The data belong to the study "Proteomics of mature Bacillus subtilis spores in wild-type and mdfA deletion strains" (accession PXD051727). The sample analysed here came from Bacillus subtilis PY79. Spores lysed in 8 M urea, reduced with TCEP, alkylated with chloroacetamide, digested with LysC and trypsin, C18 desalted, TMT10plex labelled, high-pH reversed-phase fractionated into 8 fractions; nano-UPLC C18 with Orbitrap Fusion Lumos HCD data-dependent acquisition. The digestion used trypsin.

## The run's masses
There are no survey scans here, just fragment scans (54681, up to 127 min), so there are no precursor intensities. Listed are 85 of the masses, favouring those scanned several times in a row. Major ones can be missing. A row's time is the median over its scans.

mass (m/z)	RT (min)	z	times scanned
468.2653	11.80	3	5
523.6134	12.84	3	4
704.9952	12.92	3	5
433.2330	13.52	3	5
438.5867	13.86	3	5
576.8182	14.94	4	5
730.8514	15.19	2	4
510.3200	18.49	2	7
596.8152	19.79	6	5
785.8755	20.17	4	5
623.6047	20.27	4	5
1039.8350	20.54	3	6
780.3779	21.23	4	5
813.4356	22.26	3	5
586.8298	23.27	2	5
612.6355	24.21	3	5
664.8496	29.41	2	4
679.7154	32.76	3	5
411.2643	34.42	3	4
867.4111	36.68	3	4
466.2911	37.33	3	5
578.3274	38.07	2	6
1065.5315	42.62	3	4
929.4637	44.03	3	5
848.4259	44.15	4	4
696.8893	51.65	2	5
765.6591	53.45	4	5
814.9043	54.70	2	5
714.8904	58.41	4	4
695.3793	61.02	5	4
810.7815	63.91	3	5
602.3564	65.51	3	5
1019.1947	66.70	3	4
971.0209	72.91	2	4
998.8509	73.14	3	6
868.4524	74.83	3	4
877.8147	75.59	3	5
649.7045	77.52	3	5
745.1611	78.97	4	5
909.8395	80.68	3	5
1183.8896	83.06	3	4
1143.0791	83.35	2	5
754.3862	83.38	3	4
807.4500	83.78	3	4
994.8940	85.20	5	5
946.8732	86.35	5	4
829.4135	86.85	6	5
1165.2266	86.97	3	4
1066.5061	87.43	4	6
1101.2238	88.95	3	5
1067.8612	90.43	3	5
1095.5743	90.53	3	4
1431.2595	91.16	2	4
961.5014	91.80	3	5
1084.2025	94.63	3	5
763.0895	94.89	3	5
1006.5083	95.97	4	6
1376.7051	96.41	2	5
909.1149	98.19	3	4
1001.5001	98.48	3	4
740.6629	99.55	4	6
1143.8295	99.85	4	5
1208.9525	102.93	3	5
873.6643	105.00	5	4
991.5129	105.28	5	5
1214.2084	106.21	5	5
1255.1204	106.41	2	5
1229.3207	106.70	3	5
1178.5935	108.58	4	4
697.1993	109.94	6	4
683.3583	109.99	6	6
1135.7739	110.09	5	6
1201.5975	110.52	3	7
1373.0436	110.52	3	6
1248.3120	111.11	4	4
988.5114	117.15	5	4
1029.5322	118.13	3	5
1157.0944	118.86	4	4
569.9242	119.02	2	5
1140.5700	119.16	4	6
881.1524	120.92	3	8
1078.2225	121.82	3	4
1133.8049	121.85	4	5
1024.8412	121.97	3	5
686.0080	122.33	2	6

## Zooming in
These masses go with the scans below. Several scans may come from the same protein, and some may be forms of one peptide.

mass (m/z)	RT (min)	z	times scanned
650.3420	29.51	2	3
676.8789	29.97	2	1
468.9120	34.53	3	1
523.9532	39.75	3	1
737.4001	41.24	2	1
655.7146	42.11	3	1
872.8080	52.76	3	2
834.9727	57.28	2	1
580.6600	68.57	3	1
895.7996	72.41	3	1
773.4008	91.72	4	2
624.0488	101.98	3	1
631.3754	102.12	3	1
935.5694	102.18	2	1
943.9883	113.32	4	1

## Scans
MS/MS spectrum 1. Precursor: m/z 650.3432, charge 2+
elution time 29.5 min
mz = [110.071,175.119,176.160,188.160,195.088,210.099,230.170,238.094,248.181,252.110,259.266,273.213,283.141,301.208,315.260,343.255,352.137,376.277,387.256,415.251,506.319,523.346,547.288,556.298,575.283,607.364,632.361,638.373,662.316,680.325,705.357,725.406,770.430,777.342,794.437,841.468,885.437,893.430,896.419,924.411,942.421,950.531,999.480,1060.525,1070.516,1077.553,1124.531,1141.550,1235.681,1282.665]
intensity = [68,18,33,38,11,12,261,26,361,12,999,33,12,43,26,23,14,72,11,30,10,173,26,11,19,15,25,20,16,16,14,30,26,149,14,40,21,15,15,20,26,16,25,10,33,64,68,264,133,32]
Fragment matches: 376.277 = y1 +K(tmt), 523.346 = y2 +F, 638.373 = y3 +D, 725.406 = y4 +S, 885.437 = y5 +C(cam), 999.480 = y6 +N, 301.208 = b1 +(tmt)-A, 415.251 = b2 +N, 575.283 = b3 +C(cam), 662.316 = b4 +S, 777.342 = b5 +D, 924.411 = b6 +F, 506.319 = y2-NH3, 273.213 = a1, 387.256 = a2, 547.288 = a3, 896.419 = a6, 230.170 = cleaved tag
Proposed peptides:
1. (tmt)-ANC(cam)SDFK(tmt) (high, 99%)
Protein: Cell wall hydrolase CwlJ (cwlJ, P42249)

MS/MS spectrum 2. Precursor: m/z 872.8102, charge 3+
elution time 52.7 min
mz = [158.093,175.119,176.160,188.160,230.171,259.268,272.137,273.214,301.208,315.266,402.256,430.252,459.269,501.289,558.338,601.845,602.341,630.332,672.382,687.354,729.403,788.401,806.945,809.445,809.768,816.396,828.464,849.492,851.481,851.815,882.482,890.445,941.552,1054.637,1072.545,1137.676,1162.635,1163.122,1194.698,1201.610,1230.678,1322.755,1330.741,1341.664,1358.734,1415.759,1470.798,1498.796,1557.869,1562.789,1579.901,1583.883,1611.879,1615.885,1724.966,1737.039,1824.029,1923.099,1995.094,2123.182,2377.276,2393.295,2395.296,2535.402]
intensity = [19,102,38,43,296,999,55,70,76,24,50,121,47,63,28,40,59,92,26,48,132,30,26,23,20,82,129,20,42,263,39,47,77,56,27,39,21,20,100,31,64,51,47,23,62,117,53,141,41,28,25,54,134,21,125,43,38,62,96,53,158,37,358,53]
Fragment matches: 175.119 = y1 +R, 459.269 = y4 +GIN, 558.338 = y5 +V, 672.382 = y6 +N, 729.403 = y7 +G, 828.464 = y8 +V, 941.552 = y9 +L, 1054.637 = y10 +L, 301.208 = b1 +(tmt)-A, 430.252 = b2 +E, 501.289 = b3 +A, 630.332 = b4 +E, 687.354 = b5 +G, 816.396 = b6 +E, 1230.678 = b8 +GK(tmt), 1358.734 = b9 +Q, 1415.759 = b10 +G, 1562.789 = b11 +M(ox), 158.093 = y1-NH3, 272.137 = y2-NH3, 1137.676 = y11-CH4SO, 1194.698 = y12-CH4SO, 1322.755 = y13-CH4SO, 1737.039 = y15-CH4SO, 1923.099 = y17-CH4SO, 2123.182 = y19-CH4SO, 1498.796 = b11-CH4SO, 1611.879 = b12-CH4SO, 1724.966 = b13-CH4SO, 1824.029 = b14-CH4SO, 1995.094 = b16-CH4SO, 273.214 = a1, 402.256 = a2, 602.341 = a4, 788.401 = a6, 1330.741 = a9, 851.481 = prec-CH4SO(3+), 230.171 = cleaved tag
Proposed peptides:
1. (tmt)-AEAEGEGK(tmt)QGM(ox)LLVGNVGINR (high, 99%)
Protein: Cell wall hydrolase CwlJ (cwlJ, P42249)

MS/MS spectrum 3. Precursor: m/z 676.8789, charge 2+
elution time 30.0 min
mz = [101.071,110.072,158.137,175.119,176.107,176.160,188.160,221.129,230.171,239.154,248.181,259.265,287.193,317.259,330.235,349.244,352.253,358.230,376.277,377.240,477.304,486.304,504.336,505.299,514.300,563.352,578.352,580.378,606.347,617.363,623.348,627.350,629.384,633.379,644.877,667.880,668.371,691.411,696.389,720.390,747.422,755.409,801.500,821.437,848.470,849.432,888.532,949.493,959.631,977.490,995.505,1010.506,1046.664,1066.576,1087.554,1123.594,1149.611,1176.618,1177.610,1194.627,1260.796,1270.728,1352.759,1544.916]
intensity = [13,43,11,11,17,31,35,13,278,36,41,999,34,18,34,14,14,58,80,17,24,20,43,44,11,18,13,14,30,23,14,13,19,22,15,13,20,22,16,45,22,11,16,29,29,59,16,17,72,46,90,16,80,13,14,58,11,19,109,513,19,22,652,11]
Fragment matches: 376.277 = y1 +K(tmt), 504.336 = y2 +Q, 633.379 = y3 +E, 747.422 = y4 +N, 848.470 = y5 +T, 1066.576 = y7 +AF, 287.193 = b1 +(tmt)-G, 358.230 = b2 +A, 505.299 = b3 +F, 606.347 = b4 +T, 720.390 = b5 +N, 849.432 = b6 +E, 977.490 = b7 +Q, 330.235 = a2, 477.304 = a3, 578.352 = a4, 821.437 = a6, 949.493 = a7, 667.880 = prec-H2O(2+), 668.371 = prec-NH3(2+), 1352.759 = prec, 101.071 = Imm-Q, 230.171 = cleaved tag
Proposed peptides:
1. (tmt)-GAFTNEQK(tmt) (fairly high, 90%)
Protein: UPF0750 membrane protein YitT (yitT, P39803)

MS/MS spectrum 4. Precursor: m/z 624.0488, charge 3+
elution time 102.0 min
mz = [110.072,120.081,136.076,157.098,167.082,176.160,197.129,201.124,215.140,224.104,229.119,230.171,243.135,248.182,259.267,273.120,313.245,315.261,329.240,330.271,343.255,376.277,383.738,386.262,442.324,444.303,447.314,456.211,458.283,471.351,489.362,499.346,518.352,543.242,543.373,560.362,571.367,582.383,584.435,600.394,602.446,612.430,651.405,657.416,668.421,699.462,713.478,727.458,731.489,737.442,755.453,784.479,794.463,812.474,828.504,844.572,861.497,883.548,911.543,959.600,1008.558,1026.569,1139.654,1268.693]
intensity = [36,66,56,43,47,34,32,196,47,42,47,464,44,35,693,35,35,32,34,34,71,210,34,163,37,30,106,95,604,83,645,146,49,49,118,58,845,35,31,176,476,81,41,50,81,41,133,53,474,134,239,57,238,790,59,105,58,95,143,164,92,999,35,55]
Fragment matches: 489.362 = y2 +K(tmt)L, 602.446 = y3 +I, 731.489 = y4 +E, 844.572 = y5 +I, 959.600 = y6 +D, 343.255 = b1 +(tmt)-L, 458.283 = b2 +D, 571.367 = b3 +L, 668.421 = b4 +P, 755.453 = b5 +S, 812.474 = b6 +G, 911.543 = b7 +V, 1026.569 = b8 +D, 1139.654 = b9 +I, 1268.693 = b10 +E, 471.351 = y2-H2O, 584.435 = y3-H2O, 713.478 = y4-H2O, 737.442 = b5-H2O, 794.463 = b6-H2O, 1008.558 = b8-H2O, 315.261 = a1, 543.373 = a3, 727.458 = a5, 784.479 = a6, 883.548 = a7, 157.098 = int. GV, 201.124 = int. DL-CO, 215.140 = int. IE-CO, 229.119 = int. DL, 243.135 = int. IE, 456.211 = int. PSGVD, 582.383 = int. EIK(tmt)-H2O, 600.394 = int. EIK(tmt), 230.171 = cleaved tag
Proposed peptides:
1. (tmt)-LDLPSGVDIEIK(tmt)L (high, 99%)
Protein: Small ribosomal subunit protein uS10 (rpsJ, P21471)

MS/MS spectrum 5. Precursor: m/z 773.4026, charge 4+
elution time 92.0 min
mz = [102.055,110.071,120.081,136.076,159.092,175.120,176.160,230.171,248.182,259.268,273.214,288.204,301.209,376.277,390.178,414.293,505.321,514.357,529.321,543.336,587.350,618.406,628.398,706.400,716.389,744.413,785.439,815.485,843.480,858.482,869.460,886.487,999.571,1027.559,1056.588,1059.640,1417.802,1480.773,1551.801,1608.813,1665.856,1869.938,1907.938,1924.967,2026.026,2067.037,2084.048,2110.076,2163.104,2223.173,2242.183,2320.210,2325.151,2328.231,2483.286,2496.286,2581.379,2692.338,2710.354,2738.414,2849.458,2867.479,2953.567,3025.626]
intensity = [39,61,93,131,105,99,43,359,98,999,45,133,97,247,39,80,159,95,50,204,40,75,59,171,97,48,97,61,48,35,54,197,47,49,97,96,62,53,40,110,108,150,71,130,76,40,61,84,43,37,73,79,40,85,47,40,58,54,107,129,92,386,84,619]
Fragment matches: -
Proposed peptides: no confident match

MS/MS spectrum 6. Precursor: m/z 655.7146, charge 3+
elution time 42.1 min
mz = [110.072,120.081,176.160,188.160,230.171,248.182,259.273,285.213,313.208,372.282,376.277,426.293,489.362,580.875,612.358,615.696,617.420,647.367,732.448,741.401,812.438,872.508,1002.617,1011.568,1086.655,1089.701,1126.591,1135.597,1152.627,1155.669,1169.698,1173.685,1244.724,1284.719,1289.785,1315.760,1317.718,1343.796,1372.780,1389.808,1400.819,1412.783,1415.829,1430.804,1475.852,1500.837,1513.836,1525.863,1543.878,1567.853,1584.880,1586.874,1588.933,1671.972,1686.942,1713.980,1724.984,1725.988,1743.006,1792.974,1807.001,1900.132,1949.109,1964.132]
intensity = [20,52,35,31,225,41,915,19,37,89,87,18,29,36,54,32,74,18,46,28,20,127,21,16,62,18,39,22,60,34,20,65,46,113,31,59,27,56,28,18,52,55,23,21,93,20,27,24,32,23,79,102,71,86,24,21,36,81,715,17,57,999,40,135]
Fragment matches: 376.277 = y1 +K(tmt), 489.362 = y2 +L, 617.420 = y3 +Q, 732.448 = y4 +D, 1089.701 = y5 +K(tmt), 580.875 = y6(2+) +A, 1289.785 = y7 +E, 1475.852 = y9 +GE, 1588.933 = y10 +I, 1400.819 = y8-H2O, 426.293 = b2-CH4SO, 612.358 = b4-CH4SO, 741.401 = b5-CH4SO, 812.438 = b6-CH4SO, 1169.698 = b7-CH4SO, 1284.719 = b8-CH4SO, 1412.783 = b9-CH4SO, 1525.863 = b10-CH4SO, 230.171 = cleaved tag
Proposed peptides:
1. (tmt)-M(ox)IGEEAK(tmt)DQLK(tmt) (fairly high, 90%)
Protein: Tryptophan synthase beta chain (trpB, A3F3G5)

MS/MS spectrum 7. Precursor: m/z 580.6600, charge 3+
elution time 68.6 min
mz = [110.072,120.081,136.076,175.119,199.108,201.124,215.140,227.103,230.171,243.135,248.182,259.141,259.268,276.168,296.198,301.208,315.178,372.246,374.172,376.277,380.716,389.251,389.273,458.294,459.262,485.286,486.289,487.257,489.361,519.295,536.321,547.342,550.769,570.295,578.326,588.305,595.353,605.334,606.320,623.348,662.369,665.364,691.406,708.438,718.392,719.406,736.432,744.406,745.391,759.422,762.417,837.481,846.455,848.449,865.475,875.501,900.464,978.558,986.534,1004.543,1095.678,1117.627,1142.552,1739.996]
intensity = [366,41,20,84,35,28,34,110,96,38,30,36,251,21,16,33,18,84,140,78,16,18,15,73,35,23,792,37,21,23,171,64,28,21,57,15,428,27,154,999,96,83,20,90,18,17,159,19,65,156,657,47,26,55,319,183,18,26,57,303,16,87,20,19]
Fragment matches: 175.119 = y1 +R, 276.168 = y2 +T, 389.251 = y3 +L, 536.321 = y4 +F, 665.364 = y5 +E, 762.417 = y6 +P, 875.501 = y7 +I, 1004.543 = y8 +E, 1117.627 = y9 +L, 301.208 = b1 +(tmt)-A, 372.246 = b2 +A, 486.289 = b3 +N, 623.348 = b4 +H, 736.432 = b5 +L, 865.475 = b6 +E, 978.558 = b7 +I, 259.141 = y2-NH3, 519.295 = y4-NH3, 744.406 = y6-H2O, 745.391 = y6-NH3, 986.534 = y8-H2O, 605.334 = b4-H2O, 606.320 = b4-NH3, 719.406 = b5-NH3, 848.449 = b6-NH3, 458.294 = a3, 595.353 = a4, 708.438 = a5, 837.481 = a6, 199.108 = int. PE-CO, 215.140 = int. LT, 227.103 = int. PE, 243.135 = int. LE, 374.172 = int. PEF, 487.257 = int. IPEF, 588.305 = int. PEFLT, 110.072 = Imm-H, 120.081 = Imm-F, 230.171 = cleaved tag
Proposed peptides:
1. (tmt)-AANHLEIPEFLTR (high, 99%)
Protein: Uncharacterized protein YkrK (ykrK, O31656)

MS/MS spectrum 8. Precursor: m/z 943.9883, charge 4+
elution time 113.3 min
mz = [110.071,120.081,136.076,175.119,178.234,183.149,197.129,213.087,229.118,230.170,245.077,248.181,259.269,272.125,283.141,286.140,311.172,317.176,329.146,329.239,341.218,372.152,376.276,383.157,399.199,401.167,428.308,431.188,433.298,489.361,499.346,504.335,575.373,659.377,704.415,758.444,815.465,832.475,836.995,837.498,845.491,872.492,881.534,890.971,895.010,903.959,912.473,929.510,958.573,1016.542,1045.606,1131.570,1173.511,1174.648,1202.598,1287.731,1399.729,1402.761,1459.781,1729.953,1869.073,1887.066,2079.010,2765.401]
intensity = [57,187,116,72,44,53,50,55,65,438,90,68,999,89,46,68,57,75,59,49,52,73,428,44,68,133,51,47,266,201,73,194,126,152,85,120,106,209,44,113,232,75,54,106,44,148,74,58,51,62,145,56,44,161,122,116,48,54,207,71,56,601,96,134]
Fragment matches: 376.276 = y1 +K(tmt), 433.298 = y2 +G, 504.335 = y3 +A, 575.373 = y4 +A, 704.415 = y5 +E, 832.475 = y7 +GA, 329.239 = b1 +(tmt)-V, 428.308 = b2 +V, 499.346 = b3 +A, 659.377 = b4 +C(cam), 758.444 = b5 +V, 815.465 = b6 +G, 872.492 = b7 +G, 929.510 = b8 +G, 1016.542 = b9 +S, 1131.570 = b10 +N(deam), 1202.598 = b11 +A, 272.125 = int. AEA, 329.146 = int. GAEA, 120.081 = Imm-F, 230.170 = cleaved tag
Proposed peptides:
1. (tmt)-VVAC(cam)VGGGSN(deam)AIGM(ox)FQAFLDEDVELIGAEAAGK(tmt) as its M+2 isotope (fairly high, 85%)
2. another sequence or form (very low, 15%)
Protein: Tryptophan synthase beta chain (trpB, A3F3G5)

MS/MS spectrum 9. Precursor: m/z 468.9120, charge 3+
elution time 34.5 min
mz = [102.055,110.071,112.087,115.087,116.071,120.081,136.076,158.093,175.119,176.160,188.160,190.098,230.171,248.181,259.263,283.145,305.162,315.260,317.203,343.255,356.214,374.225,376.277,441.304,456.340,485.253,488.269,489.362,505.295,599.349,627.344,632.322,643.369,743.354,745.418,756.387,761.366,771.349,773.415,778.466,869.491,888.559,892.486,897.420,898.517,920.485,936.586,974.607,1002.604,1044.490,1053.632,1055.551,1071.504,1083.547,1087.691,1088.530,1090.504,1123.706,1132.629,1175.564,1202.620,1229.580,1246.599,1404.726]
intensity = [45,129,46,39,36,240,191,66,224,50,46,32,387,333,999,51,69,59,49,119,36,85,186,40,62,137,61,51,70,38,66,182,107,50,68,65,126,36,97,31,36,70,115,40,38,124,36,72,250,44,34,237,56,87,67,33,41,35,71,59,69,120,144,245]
Fragment matches: 175.119 = y1 +R, 485.253 = y3 +YF, 632.322 = y4 +F, 761.366 = y5 +E, 1088.530 = y8 +GNR, 317.203 = b1 +(tmt)-S, 374.225 = b2 +G, 488.269 = b3 +N, 773.415 = b5 +RE, 920.485 = b6 +F, 1083.547 = b7 +Y, 158.093 = y1-NH3, 305.162 = y2-NH3, 743.354 = y5-H2O, 1071.504 = y8-NH3, 356.214 = b2-H2O, 627.344 = b4-NH3, 756.387 = b5-NH3, 745.418 = a5, 892.486 = a6, 1055.551 = a7, 1404.726 = prec, 102.055 = Imm-E, 112.087 = Imm-R-NH3, 120.081 = Imm-F, 136.076 = Imm-Y, 230.171 = cleaved tag
Proposed peptides:
1. (tmt)-SGNREFYFR (high, 99%)
Protein: Succinate dehydrogenase cytochrome b558 subunit (sdhC, P08064)

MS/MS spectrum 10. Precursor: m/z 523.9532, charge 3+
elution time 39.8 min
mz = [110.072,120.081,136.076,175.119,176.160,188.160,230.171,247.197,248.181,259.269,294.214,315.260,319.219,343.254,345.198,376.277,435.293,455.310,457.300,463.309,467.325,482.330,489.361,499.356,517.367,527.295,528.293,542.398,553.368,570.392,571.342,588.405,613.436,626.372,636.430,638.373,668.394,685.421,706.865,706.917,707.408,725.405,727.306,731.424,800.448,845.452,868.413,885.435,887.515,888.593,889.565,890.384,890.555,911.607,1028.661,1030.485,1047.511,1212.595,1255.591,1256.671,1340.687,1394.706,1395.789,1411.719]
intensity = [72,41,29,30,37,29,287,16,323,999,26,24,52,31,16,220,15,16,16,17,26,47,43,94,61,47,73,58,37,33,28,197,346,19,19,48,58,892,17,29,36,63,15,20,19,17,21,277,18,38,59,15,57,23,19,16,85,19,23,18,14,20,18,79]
Compared with scan 1, the neutral mass is about 270.17 Da heavier. Shared peaks include that scan's y1, y3, y4 and y5. Moved by the same mass: that scan's b2 to 685.421 (b4 here), b3 to 845.452 (b5 here), b5 to 1047.511 (b7 here).
Fragment matches: 376.277 = y1 +K(tmt), 638.373 = y3 +DF, 725.405 = y4 +S, 885.435 = y5 +C(cam), 343.254 = b1 +(tmt)-L, 499.356 = b2 +R, 570.392 = b3 +A, 685.421 = b4 +N(deam), 845.452 = b5 +C(cam), 1047.511 = b7 +SD, 868.413 = y5-NH3, 482.330 = b2-NH3, 553.368 = b3-NH3, 668.394 = b4-NH3, 1030.485 = b7-NH3, 315.260 = a1, 542.398 = a3, 120.081 = Imm-F, 230.171 = cleaved tag
Proposed peptides:
1. (tmt)-LRAN(deam)C(cam)SDFK(tmt) (high, 99%)
Protein: Cell wall hydrolase CwlJ (cwlJ, P42249)

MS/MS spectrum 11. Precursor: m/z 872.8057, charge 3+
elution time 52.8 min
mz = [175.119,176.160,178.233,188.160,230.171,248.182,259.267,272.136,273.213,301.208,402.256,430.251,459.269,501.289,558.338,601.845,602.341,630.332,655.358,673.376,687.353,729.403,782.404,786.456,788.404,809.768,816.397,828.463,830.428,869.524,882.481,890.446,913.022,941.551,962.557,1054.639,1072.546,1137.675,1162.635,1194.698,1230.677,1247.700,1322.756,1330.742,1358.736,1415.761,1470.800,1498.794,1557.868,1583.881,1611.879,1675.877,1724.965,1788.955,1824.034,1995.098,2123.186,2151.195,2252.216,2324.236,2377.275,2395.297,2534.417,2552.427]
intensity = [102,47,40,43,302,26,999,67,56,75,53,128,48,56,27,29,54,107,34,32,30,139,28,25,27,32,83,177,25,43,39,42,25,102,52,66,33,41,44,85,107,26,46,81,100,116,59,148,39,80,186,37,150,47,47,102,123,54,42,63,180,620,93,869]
Same precursor as scan 2 and at about the same time. Shared peaks include scan 2's b10, y1, y4, y5, y7, y8, y9 and y10.
Fragment matches: 175.119 = y1 +R, 459.269 = y4 +GIN, 558.338 = y5 +V, 729.403 = y7 +GN, 828.463 = y8 +V, 941.551 = y9 +L, 1054.639 = y10 +L, 301.208 = b1 +(tmt)-A, 430.251 = b2 +E, 501.289 = b3 +A, 630.332 = b4 +E, 687.353 = b5 +G, 816.397 = b6 +E, 1230.677 = b8 +GK(tmt), 1358.736 = b9 +Q, 1415.761 = b10 +G, 1675.877 = b12 +M(ox)L, 1788.955 = b13 +L, 272.136 = y2-NH3, 655.358 = y6-NH3, 1137.675 = y11-CH4SO, 1194.698 = y12-CH4SO, 1322.756 = y13-CH4SO, 2123.186 = y19-CH4SO, 2252.216 = y20-CH4SO, 1498.794 = b11-CH4SO, 1611.879 = b12-CH4SO, 1724.965 = b13-CH4SO, 1824.034 = b14-CH4SO, 1995.098 = b16-CH4SO, 2151.195 = b18-CH4SO, 273.213 = a1, 402.256 = a2, 602.341 = a4, 788.404 = a6, 1330.742 = a9, 230.171 = cleaved tag
Proposed peptides:
1. (tmt)-AEAEGEGK(tmt)QGM(ox)LLVGNVGINR (fairly high, 90%)
Protein: Cell wall hydrolase CwlJ (cwlJ, P42249)

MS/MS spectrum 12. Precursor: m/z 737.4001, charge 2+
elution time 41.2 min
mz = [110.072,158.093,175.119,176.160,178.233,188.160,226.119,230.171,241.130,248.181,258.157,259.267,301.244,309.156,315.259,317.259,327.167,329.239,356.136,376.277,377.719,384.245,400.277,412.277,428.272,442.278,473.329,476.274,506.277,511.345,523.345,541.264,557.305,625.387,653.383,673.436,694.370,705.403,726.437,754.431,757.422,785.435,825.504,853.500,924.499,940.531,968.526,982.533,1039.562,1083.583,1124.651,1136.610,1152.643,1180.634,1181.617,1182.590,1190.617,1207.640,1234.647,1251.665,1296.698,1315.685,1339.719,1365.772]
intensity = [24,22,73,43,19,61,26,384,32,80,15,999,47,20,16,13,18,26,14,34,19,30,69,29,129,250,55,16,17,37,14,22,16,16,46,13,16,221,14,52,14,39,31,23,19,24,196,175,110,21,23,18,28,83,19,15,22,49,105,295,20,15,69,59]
Fragment matches: 175.119 = y1 +R, 506.277 = y4 +ALM(ox), 428.272 = b2 +(tmt)-PT, 653.383 = b4 +PQ, 754.431 = b5 +T, 853.500 = b6 +V, 968.526 = b7 +D, 1039.562 = b8 +A, 1152.643 = b9 +L, 158.093 = y1-NH3, 258.157 = y2-CH4SO, 442.278 = y4-CH4SO, 557.305 = y5-CH4SO, 757.422 = y7-CH4SO, 982.533 = y9-CH4SO, 1083.583 = y10-CH4SO, 400.277 = a2, 625.387 = a4, 726.437 = a5, 825.504 = a6, 940.531 = a7, 1124.651 = a9, 705.403 = prec-CH4SO(2+), 230.171 = cleaved tag
Proposed peptides:
1. (tmt)-PTPQTVDALM(ox)R (high, 99%)
Protein: Small ribosomal subunit protein uS10 (rpsJ, P21471)

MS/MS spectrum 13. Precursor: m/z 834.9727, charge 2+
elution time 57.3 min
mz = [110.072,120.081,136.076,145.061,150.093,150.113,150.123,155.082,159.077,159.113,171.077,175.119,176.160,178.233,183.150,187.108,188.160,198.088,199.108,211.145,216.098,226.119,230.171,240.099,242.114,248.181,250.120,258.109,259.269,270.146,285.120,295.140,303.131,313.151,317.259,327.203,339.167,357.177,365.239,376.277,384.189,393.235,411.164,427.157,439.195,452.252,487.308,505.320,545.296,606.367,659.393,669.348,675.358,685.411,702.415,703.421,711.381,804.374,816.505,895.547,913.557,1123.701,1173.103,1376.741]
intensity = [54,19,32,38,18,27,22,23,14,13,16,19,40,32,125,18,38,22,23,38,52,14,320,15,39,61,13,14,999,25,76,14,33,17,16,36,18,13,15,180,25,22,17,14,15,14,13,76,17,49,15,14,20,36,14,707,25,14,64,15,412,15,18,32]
Fragment matches: 376.277 = y1 +K(tmt), 505.320 = y2 +E, 606.367 = y3 +T, 703.421 = y4 +P, 816.505 = y5 +L, 913.557 = y6 +P, 1123.701 = y8 +PI, 145.061 = b2 +SG, 216.098 = b3 +A, 303.131 = b4 +S, 487.308 = y2-H2O, 685.411 = y4-H2O, 895.547 = y6-H2O, 198.088 = b3-H2O, 285.120 = b4-H2O, 384.189 = b5-H2O, 155.082 = int. GP, 159.077 = int. AS, 159.113 = int. SV-CO, 183.150 = int. PI-CO, 187.108 = int. SV, 199.108 = int. PT, 211.145 = int. PI, 242.114 = int. SGP, 230.171 = cleaved tag
Proposed peptides:
1. SGASVSGPIPLPTEK(tmt) (high, 99%)
Protein: Small ribosomal subunit protein uS10 (rpsJ, P21471)

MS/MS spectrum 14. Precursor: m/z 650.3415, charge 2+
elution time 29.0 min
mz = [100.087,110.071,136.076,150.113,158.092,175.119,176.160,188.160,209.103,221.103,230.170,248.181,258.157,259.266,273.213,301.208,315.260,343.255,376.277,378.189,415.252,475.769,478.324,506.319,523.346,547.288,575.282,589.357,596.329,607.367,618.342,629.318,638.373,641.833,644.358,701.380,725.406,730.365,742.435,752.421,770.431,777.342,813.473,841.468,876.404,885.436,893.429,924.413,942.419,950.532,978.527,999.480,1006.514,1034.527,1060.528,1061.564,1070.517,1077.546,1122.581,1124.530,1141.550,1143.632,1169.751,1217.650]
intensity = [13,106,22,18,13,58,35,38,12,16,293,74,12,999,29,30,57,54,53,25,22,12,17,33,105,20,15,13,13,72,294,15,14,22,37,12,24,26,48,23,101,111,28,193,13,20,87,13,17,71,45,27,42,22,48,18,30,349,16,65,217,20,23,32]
Same precursor as scan 1. Recurring here: scan 1's b5, b6, y1, y2, y3, y4, y5 and y6.
Fragment matches: 376.277 = y1 +K(tmt), 523.346 = y2 +F, 638.373 = y3 +D, 725.406 = y4 +S, 885.436 = y5 +C(cam), 999.480 = y6 +N, 301.208 = b1 +(tmt)-A, 415.252 = b2 +N, 575.282 = b3 +C(cam), 777.342 = b5 +SD, 924.413 = b6 +F, 506.319 = y2-NH3, 273.213 = a1, 547.288 = a3, 641.833 = prec-NH3(2+), 230.170 = cleaved tag
Proposed peptides:
1. (tmt)-ANC(cam)SDFK(tmt) (fairly high, 90%)
Protein: Cell wall hydrolase CwlJ (cwlJ, P42249)

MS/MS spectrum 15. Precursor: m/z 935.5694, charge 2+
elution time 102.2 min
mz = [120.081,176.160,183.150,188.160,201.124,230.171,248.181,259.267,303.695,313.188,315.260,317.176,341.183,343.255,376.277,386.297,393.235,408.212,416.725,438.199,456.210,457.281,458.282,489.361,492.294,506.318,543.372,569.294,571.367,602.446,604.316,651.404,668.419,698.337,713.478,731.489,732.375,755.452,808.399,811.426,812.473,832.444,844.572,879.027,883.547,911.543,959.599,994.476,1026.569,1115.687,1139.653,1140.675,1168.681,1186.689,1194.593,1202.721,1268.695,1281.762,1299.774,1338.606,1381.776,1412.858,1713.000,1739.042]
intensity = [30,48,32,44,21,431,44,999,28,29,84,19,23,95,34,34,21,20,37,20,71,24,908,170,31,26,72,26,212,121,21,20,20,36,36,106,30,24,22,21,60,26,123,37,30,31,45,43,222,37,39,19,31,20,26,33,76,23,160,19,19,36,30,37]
The same neutral mass as scan 4, in a different charge state and at about the same time. The peaks in common include that scan's b8, b9, b10, y2, y3, y4, y5 and y6.
Fragment matches: 489.361 = y2 +K(tmt)L, 602.446 = y3 +I, 731.489 = y4 +E, 844.572 = y5 +I, 959.599 = y6 +D, 1115.687 = y8 +GV, 1202.721 = y9 +S, 1299.774 = y10 +P, 1412.858 = y11 +L, 343.255 = b1 +(tmt)-L, 458.282 = b2 +D, 571.367 = b3 +L, 668.419 = b4 +P, 755.452 = b5 +S, 812.473 = b6 +G, 911.543 = b7 +V, 1026.569 = b8 +D, 1139.653 = b9 +I, 1268.695 = b10 +E, 1381.776 = b11 +I, 1739.042 = b12 +K(tmt), 713.478 = y4-H2O, 1281.762 = y10-H2O, 315.260 = a1, 543.372 = a3, 883.547 = a7, 341.183 = int. PSGV, 456.210 = int. PSGVD, 569.294 = int. PSGVDI, 230.171 = cleaved tag
Proposed peptides:
1. (tmt)-LDLPSGVDIEIK(tmt)L (high, 99%)
Protein: Small ribosomal subunit protein uS10 (rpsJ, P21471)

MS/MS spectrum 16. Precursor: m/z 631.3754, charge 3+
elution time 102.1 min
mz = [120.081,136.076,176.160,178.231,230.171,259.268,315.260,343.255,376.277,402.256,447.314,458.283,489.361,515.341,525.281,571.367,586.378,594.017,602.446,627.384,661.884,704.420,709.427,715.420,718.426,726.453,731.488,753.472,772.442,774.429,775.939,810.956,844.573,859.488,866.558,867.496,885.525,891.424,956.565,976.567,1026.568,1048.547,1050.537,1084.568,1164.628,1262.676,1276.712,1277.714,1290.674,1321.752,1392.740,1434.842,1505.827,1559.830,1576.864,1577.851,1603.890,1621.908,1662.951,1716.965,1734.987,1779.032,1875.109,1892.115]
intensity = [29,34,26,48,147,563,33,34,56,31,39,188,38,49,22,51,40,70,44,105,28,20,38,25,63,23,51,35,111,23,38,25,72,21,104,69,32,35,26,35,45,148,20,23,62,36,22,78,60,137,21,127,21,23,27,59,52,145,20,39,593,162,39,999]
Against scan 4, the neutral mass is about 21.98 Da heavier. Shared peaks include scan 4's b1, b2, b3, y2, y3, y4 and y5. Shifted by that mass: scan 4's b8 to 1048.547, b10 to 1290.674.
Fragment matches: 489.361 = y2 +K(tmt)L, 602.446 = y3 +I, 731.488 = y4 +E, 844.573 = y5 +I, 1321.752 = y10, 1434.842 = y11 +L, 343.255 = b1 +(tmt)-L, 458.283 = b2 +D, 571.367 = b3 +L, 1048.547 = b8, 1290.674 = b10 +IE, 315.260 = a1, 1262.676 = a10, 1892.115 = prec, 230.171 = cleaved tag
Proposed peptides:
1. (tmt)-LDLPSGVDIEIK(tmt)L plus a sodium ion in place of a proton (+21.982 Da), site not determined (fairly high, 90%)
Protein: Small ribosomal subunit protein uS10 (rpsJ, P21471)

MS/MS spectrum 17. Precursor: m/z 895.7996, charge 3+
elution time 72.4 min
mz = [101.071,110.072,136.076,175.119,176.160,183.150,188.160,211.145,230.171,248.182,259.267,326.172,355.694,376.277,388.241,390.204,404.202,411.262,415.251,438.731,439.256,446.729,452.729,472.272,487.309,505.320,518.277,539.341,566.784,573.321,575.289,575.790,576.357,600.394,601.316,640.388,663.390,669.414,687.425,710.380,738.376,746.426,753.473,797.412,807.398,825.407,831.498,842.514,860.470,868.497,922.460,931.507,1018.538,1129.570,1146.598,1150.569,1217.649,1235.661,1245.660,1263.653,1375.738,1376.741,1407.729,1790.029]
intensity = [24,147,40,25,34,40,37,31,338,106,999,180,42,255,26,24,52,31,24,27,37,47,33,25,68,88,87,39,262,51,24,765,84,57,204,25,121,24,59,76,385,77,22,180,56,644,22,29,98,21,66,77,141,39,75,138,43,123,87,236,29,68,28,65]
Fragment matches: 376.277 = y1 +K(tmt), 505.320 = y2 +E, 576.357 = y3 +A, 663.390 = y4 +S, 415.251 = b2 +(tmt)-GQ, 472.272 = b3 +G, 601.316 = b4 +E, 738.376 = b5 +H, 825.407 = b6 +S, 922.460 = b7 +P, 518.277 = b8(2+) +L, 1150.569 = b9 +D, 575.790 = b9(2+), 1263.653 = b10 +I, 1376.741 = b11 +L, 487.309 = y2-H2O, 746.426 = y5-CH4SO, 860.470 = y6-CH4SO, 931.507 = y7-CH4SO, 1018.538 = y8-CH4SO, 1146.598 = y9-CH4SO, 1245.660 = y10-CH4SO, 807.398 = b6-H2O, 404.202 = b6-H2O(2+), 452.729 = b7-H2O(2+), 566.784 = b9-H2O(2+), 573.321 = a4, 710.380 = a5, 797.412 = a6, 1235.661 = a10, 183.150 = int. PL-CO, 211.145 = int. PL, 326.172 = int. PLD, 439.256 = int. PLDI, 101.071 = Imm-Q, 110.072 = Imm-H, 230.171 = cleaved tag
Proposed peptides:
1. (tmt)-GQGEHSPLDILVQSANM(ox)SAEK(tmt) (high, 99%)
Protein: Uncharacterized protein YkrK (ykrK, O31656)
Likely co-fragmented peptide: (tmt)-ASVISHQQNETYILDLTYK(tmt) [z=3] - 388.241 = b2, 539.341 = y2, 600.394 = b4, 640.388 = y3, 687.425 = b5, 753.473 = y4, 868.497 = y5

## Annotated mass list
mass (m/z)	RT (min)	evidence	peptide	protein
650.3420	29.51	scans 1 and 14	(tmt)-ANC(cam)SDFK(tmt)	cwlJ
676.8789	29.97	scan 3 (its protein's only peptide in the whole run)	(tmt)-GAFTNEQK(tmt)	yitT (rests on one peptide)
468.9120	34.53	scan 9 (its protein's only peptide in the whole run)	(tmt)-SGNREFYFR	sdhC (rests on one peptide)
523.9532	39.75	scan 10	(tmt)-LRAN(deam)C(cam)SDFK(tmt)	cwlJ
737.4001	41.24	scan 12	(tmt)-PTPQTVDALM(ox)R	rpsJ
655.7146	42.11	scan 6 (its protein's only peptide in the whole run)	(tmt)-M(ox)IGEEAK(tmt)DQLK(tmt)	trpB (rests on one peptide)
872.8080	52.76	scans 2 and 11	(tmt)-AEAEGEGK(tmt)QGM(ox)LLVGNVGINR	cwlJ
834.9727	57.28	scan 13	SGASVSGPIPLPTEK(tmt)	rpsJ
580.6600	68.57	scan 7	(tmt)-AANHLEIPEFLTR	ykrK
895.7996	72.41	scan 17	(tmt)-GQGEHSPLDILVQSANM(ox)SAEK(tmt)	ykrK
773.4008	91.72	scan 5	no label	-
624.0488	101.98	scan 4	(tmt)-LDLPSGVDIEIK(tmt)L	rpsJ
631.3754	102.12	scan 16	(tmt)-LDLPSGVDIEIK(tmt)L, carrying a sodium ion in place of a proton (+21.982 Da) at an undetermined site	rpsJ
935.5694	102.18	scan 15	(tmt)-LDLPSGVDIEIK(tmt)L	rpsJ
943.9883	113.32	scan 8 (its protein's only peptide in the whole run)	(tmt)-VVAC(cam)VGGGSN(deam)AIGM(ox)FQAFLDEDVELIGAEAAGK(tmt) as its M+2 isotope	trpB (rests on one peptide)

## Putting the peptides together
- Scans 1, 2, 10, 11 and 14: 3 peptides of Cell wall hydrolase CwlJ (cwlJ, P42249). These scans cover residues 20-49 of its 142 residues.
- Scans 4, 12, 13, 15 and 16: 3 peptides of Small ribosomal subunit protein uS10 (rpsJ, P21471). These scans cover residues 32-46 and 79-102 of its 102 residues.
- Scans 6 and 8: 2 peptides of Tryptophan synthase beta chain (trpB, A3F3G5). These scans cover residues 210-220 and 230-262 of its 400 residues.
- Scans 7 and 17: 2 peptides of Uncharacterized protein YkrK (ykrK, O31656). These scans cover residues 20-53 of its 233 residues.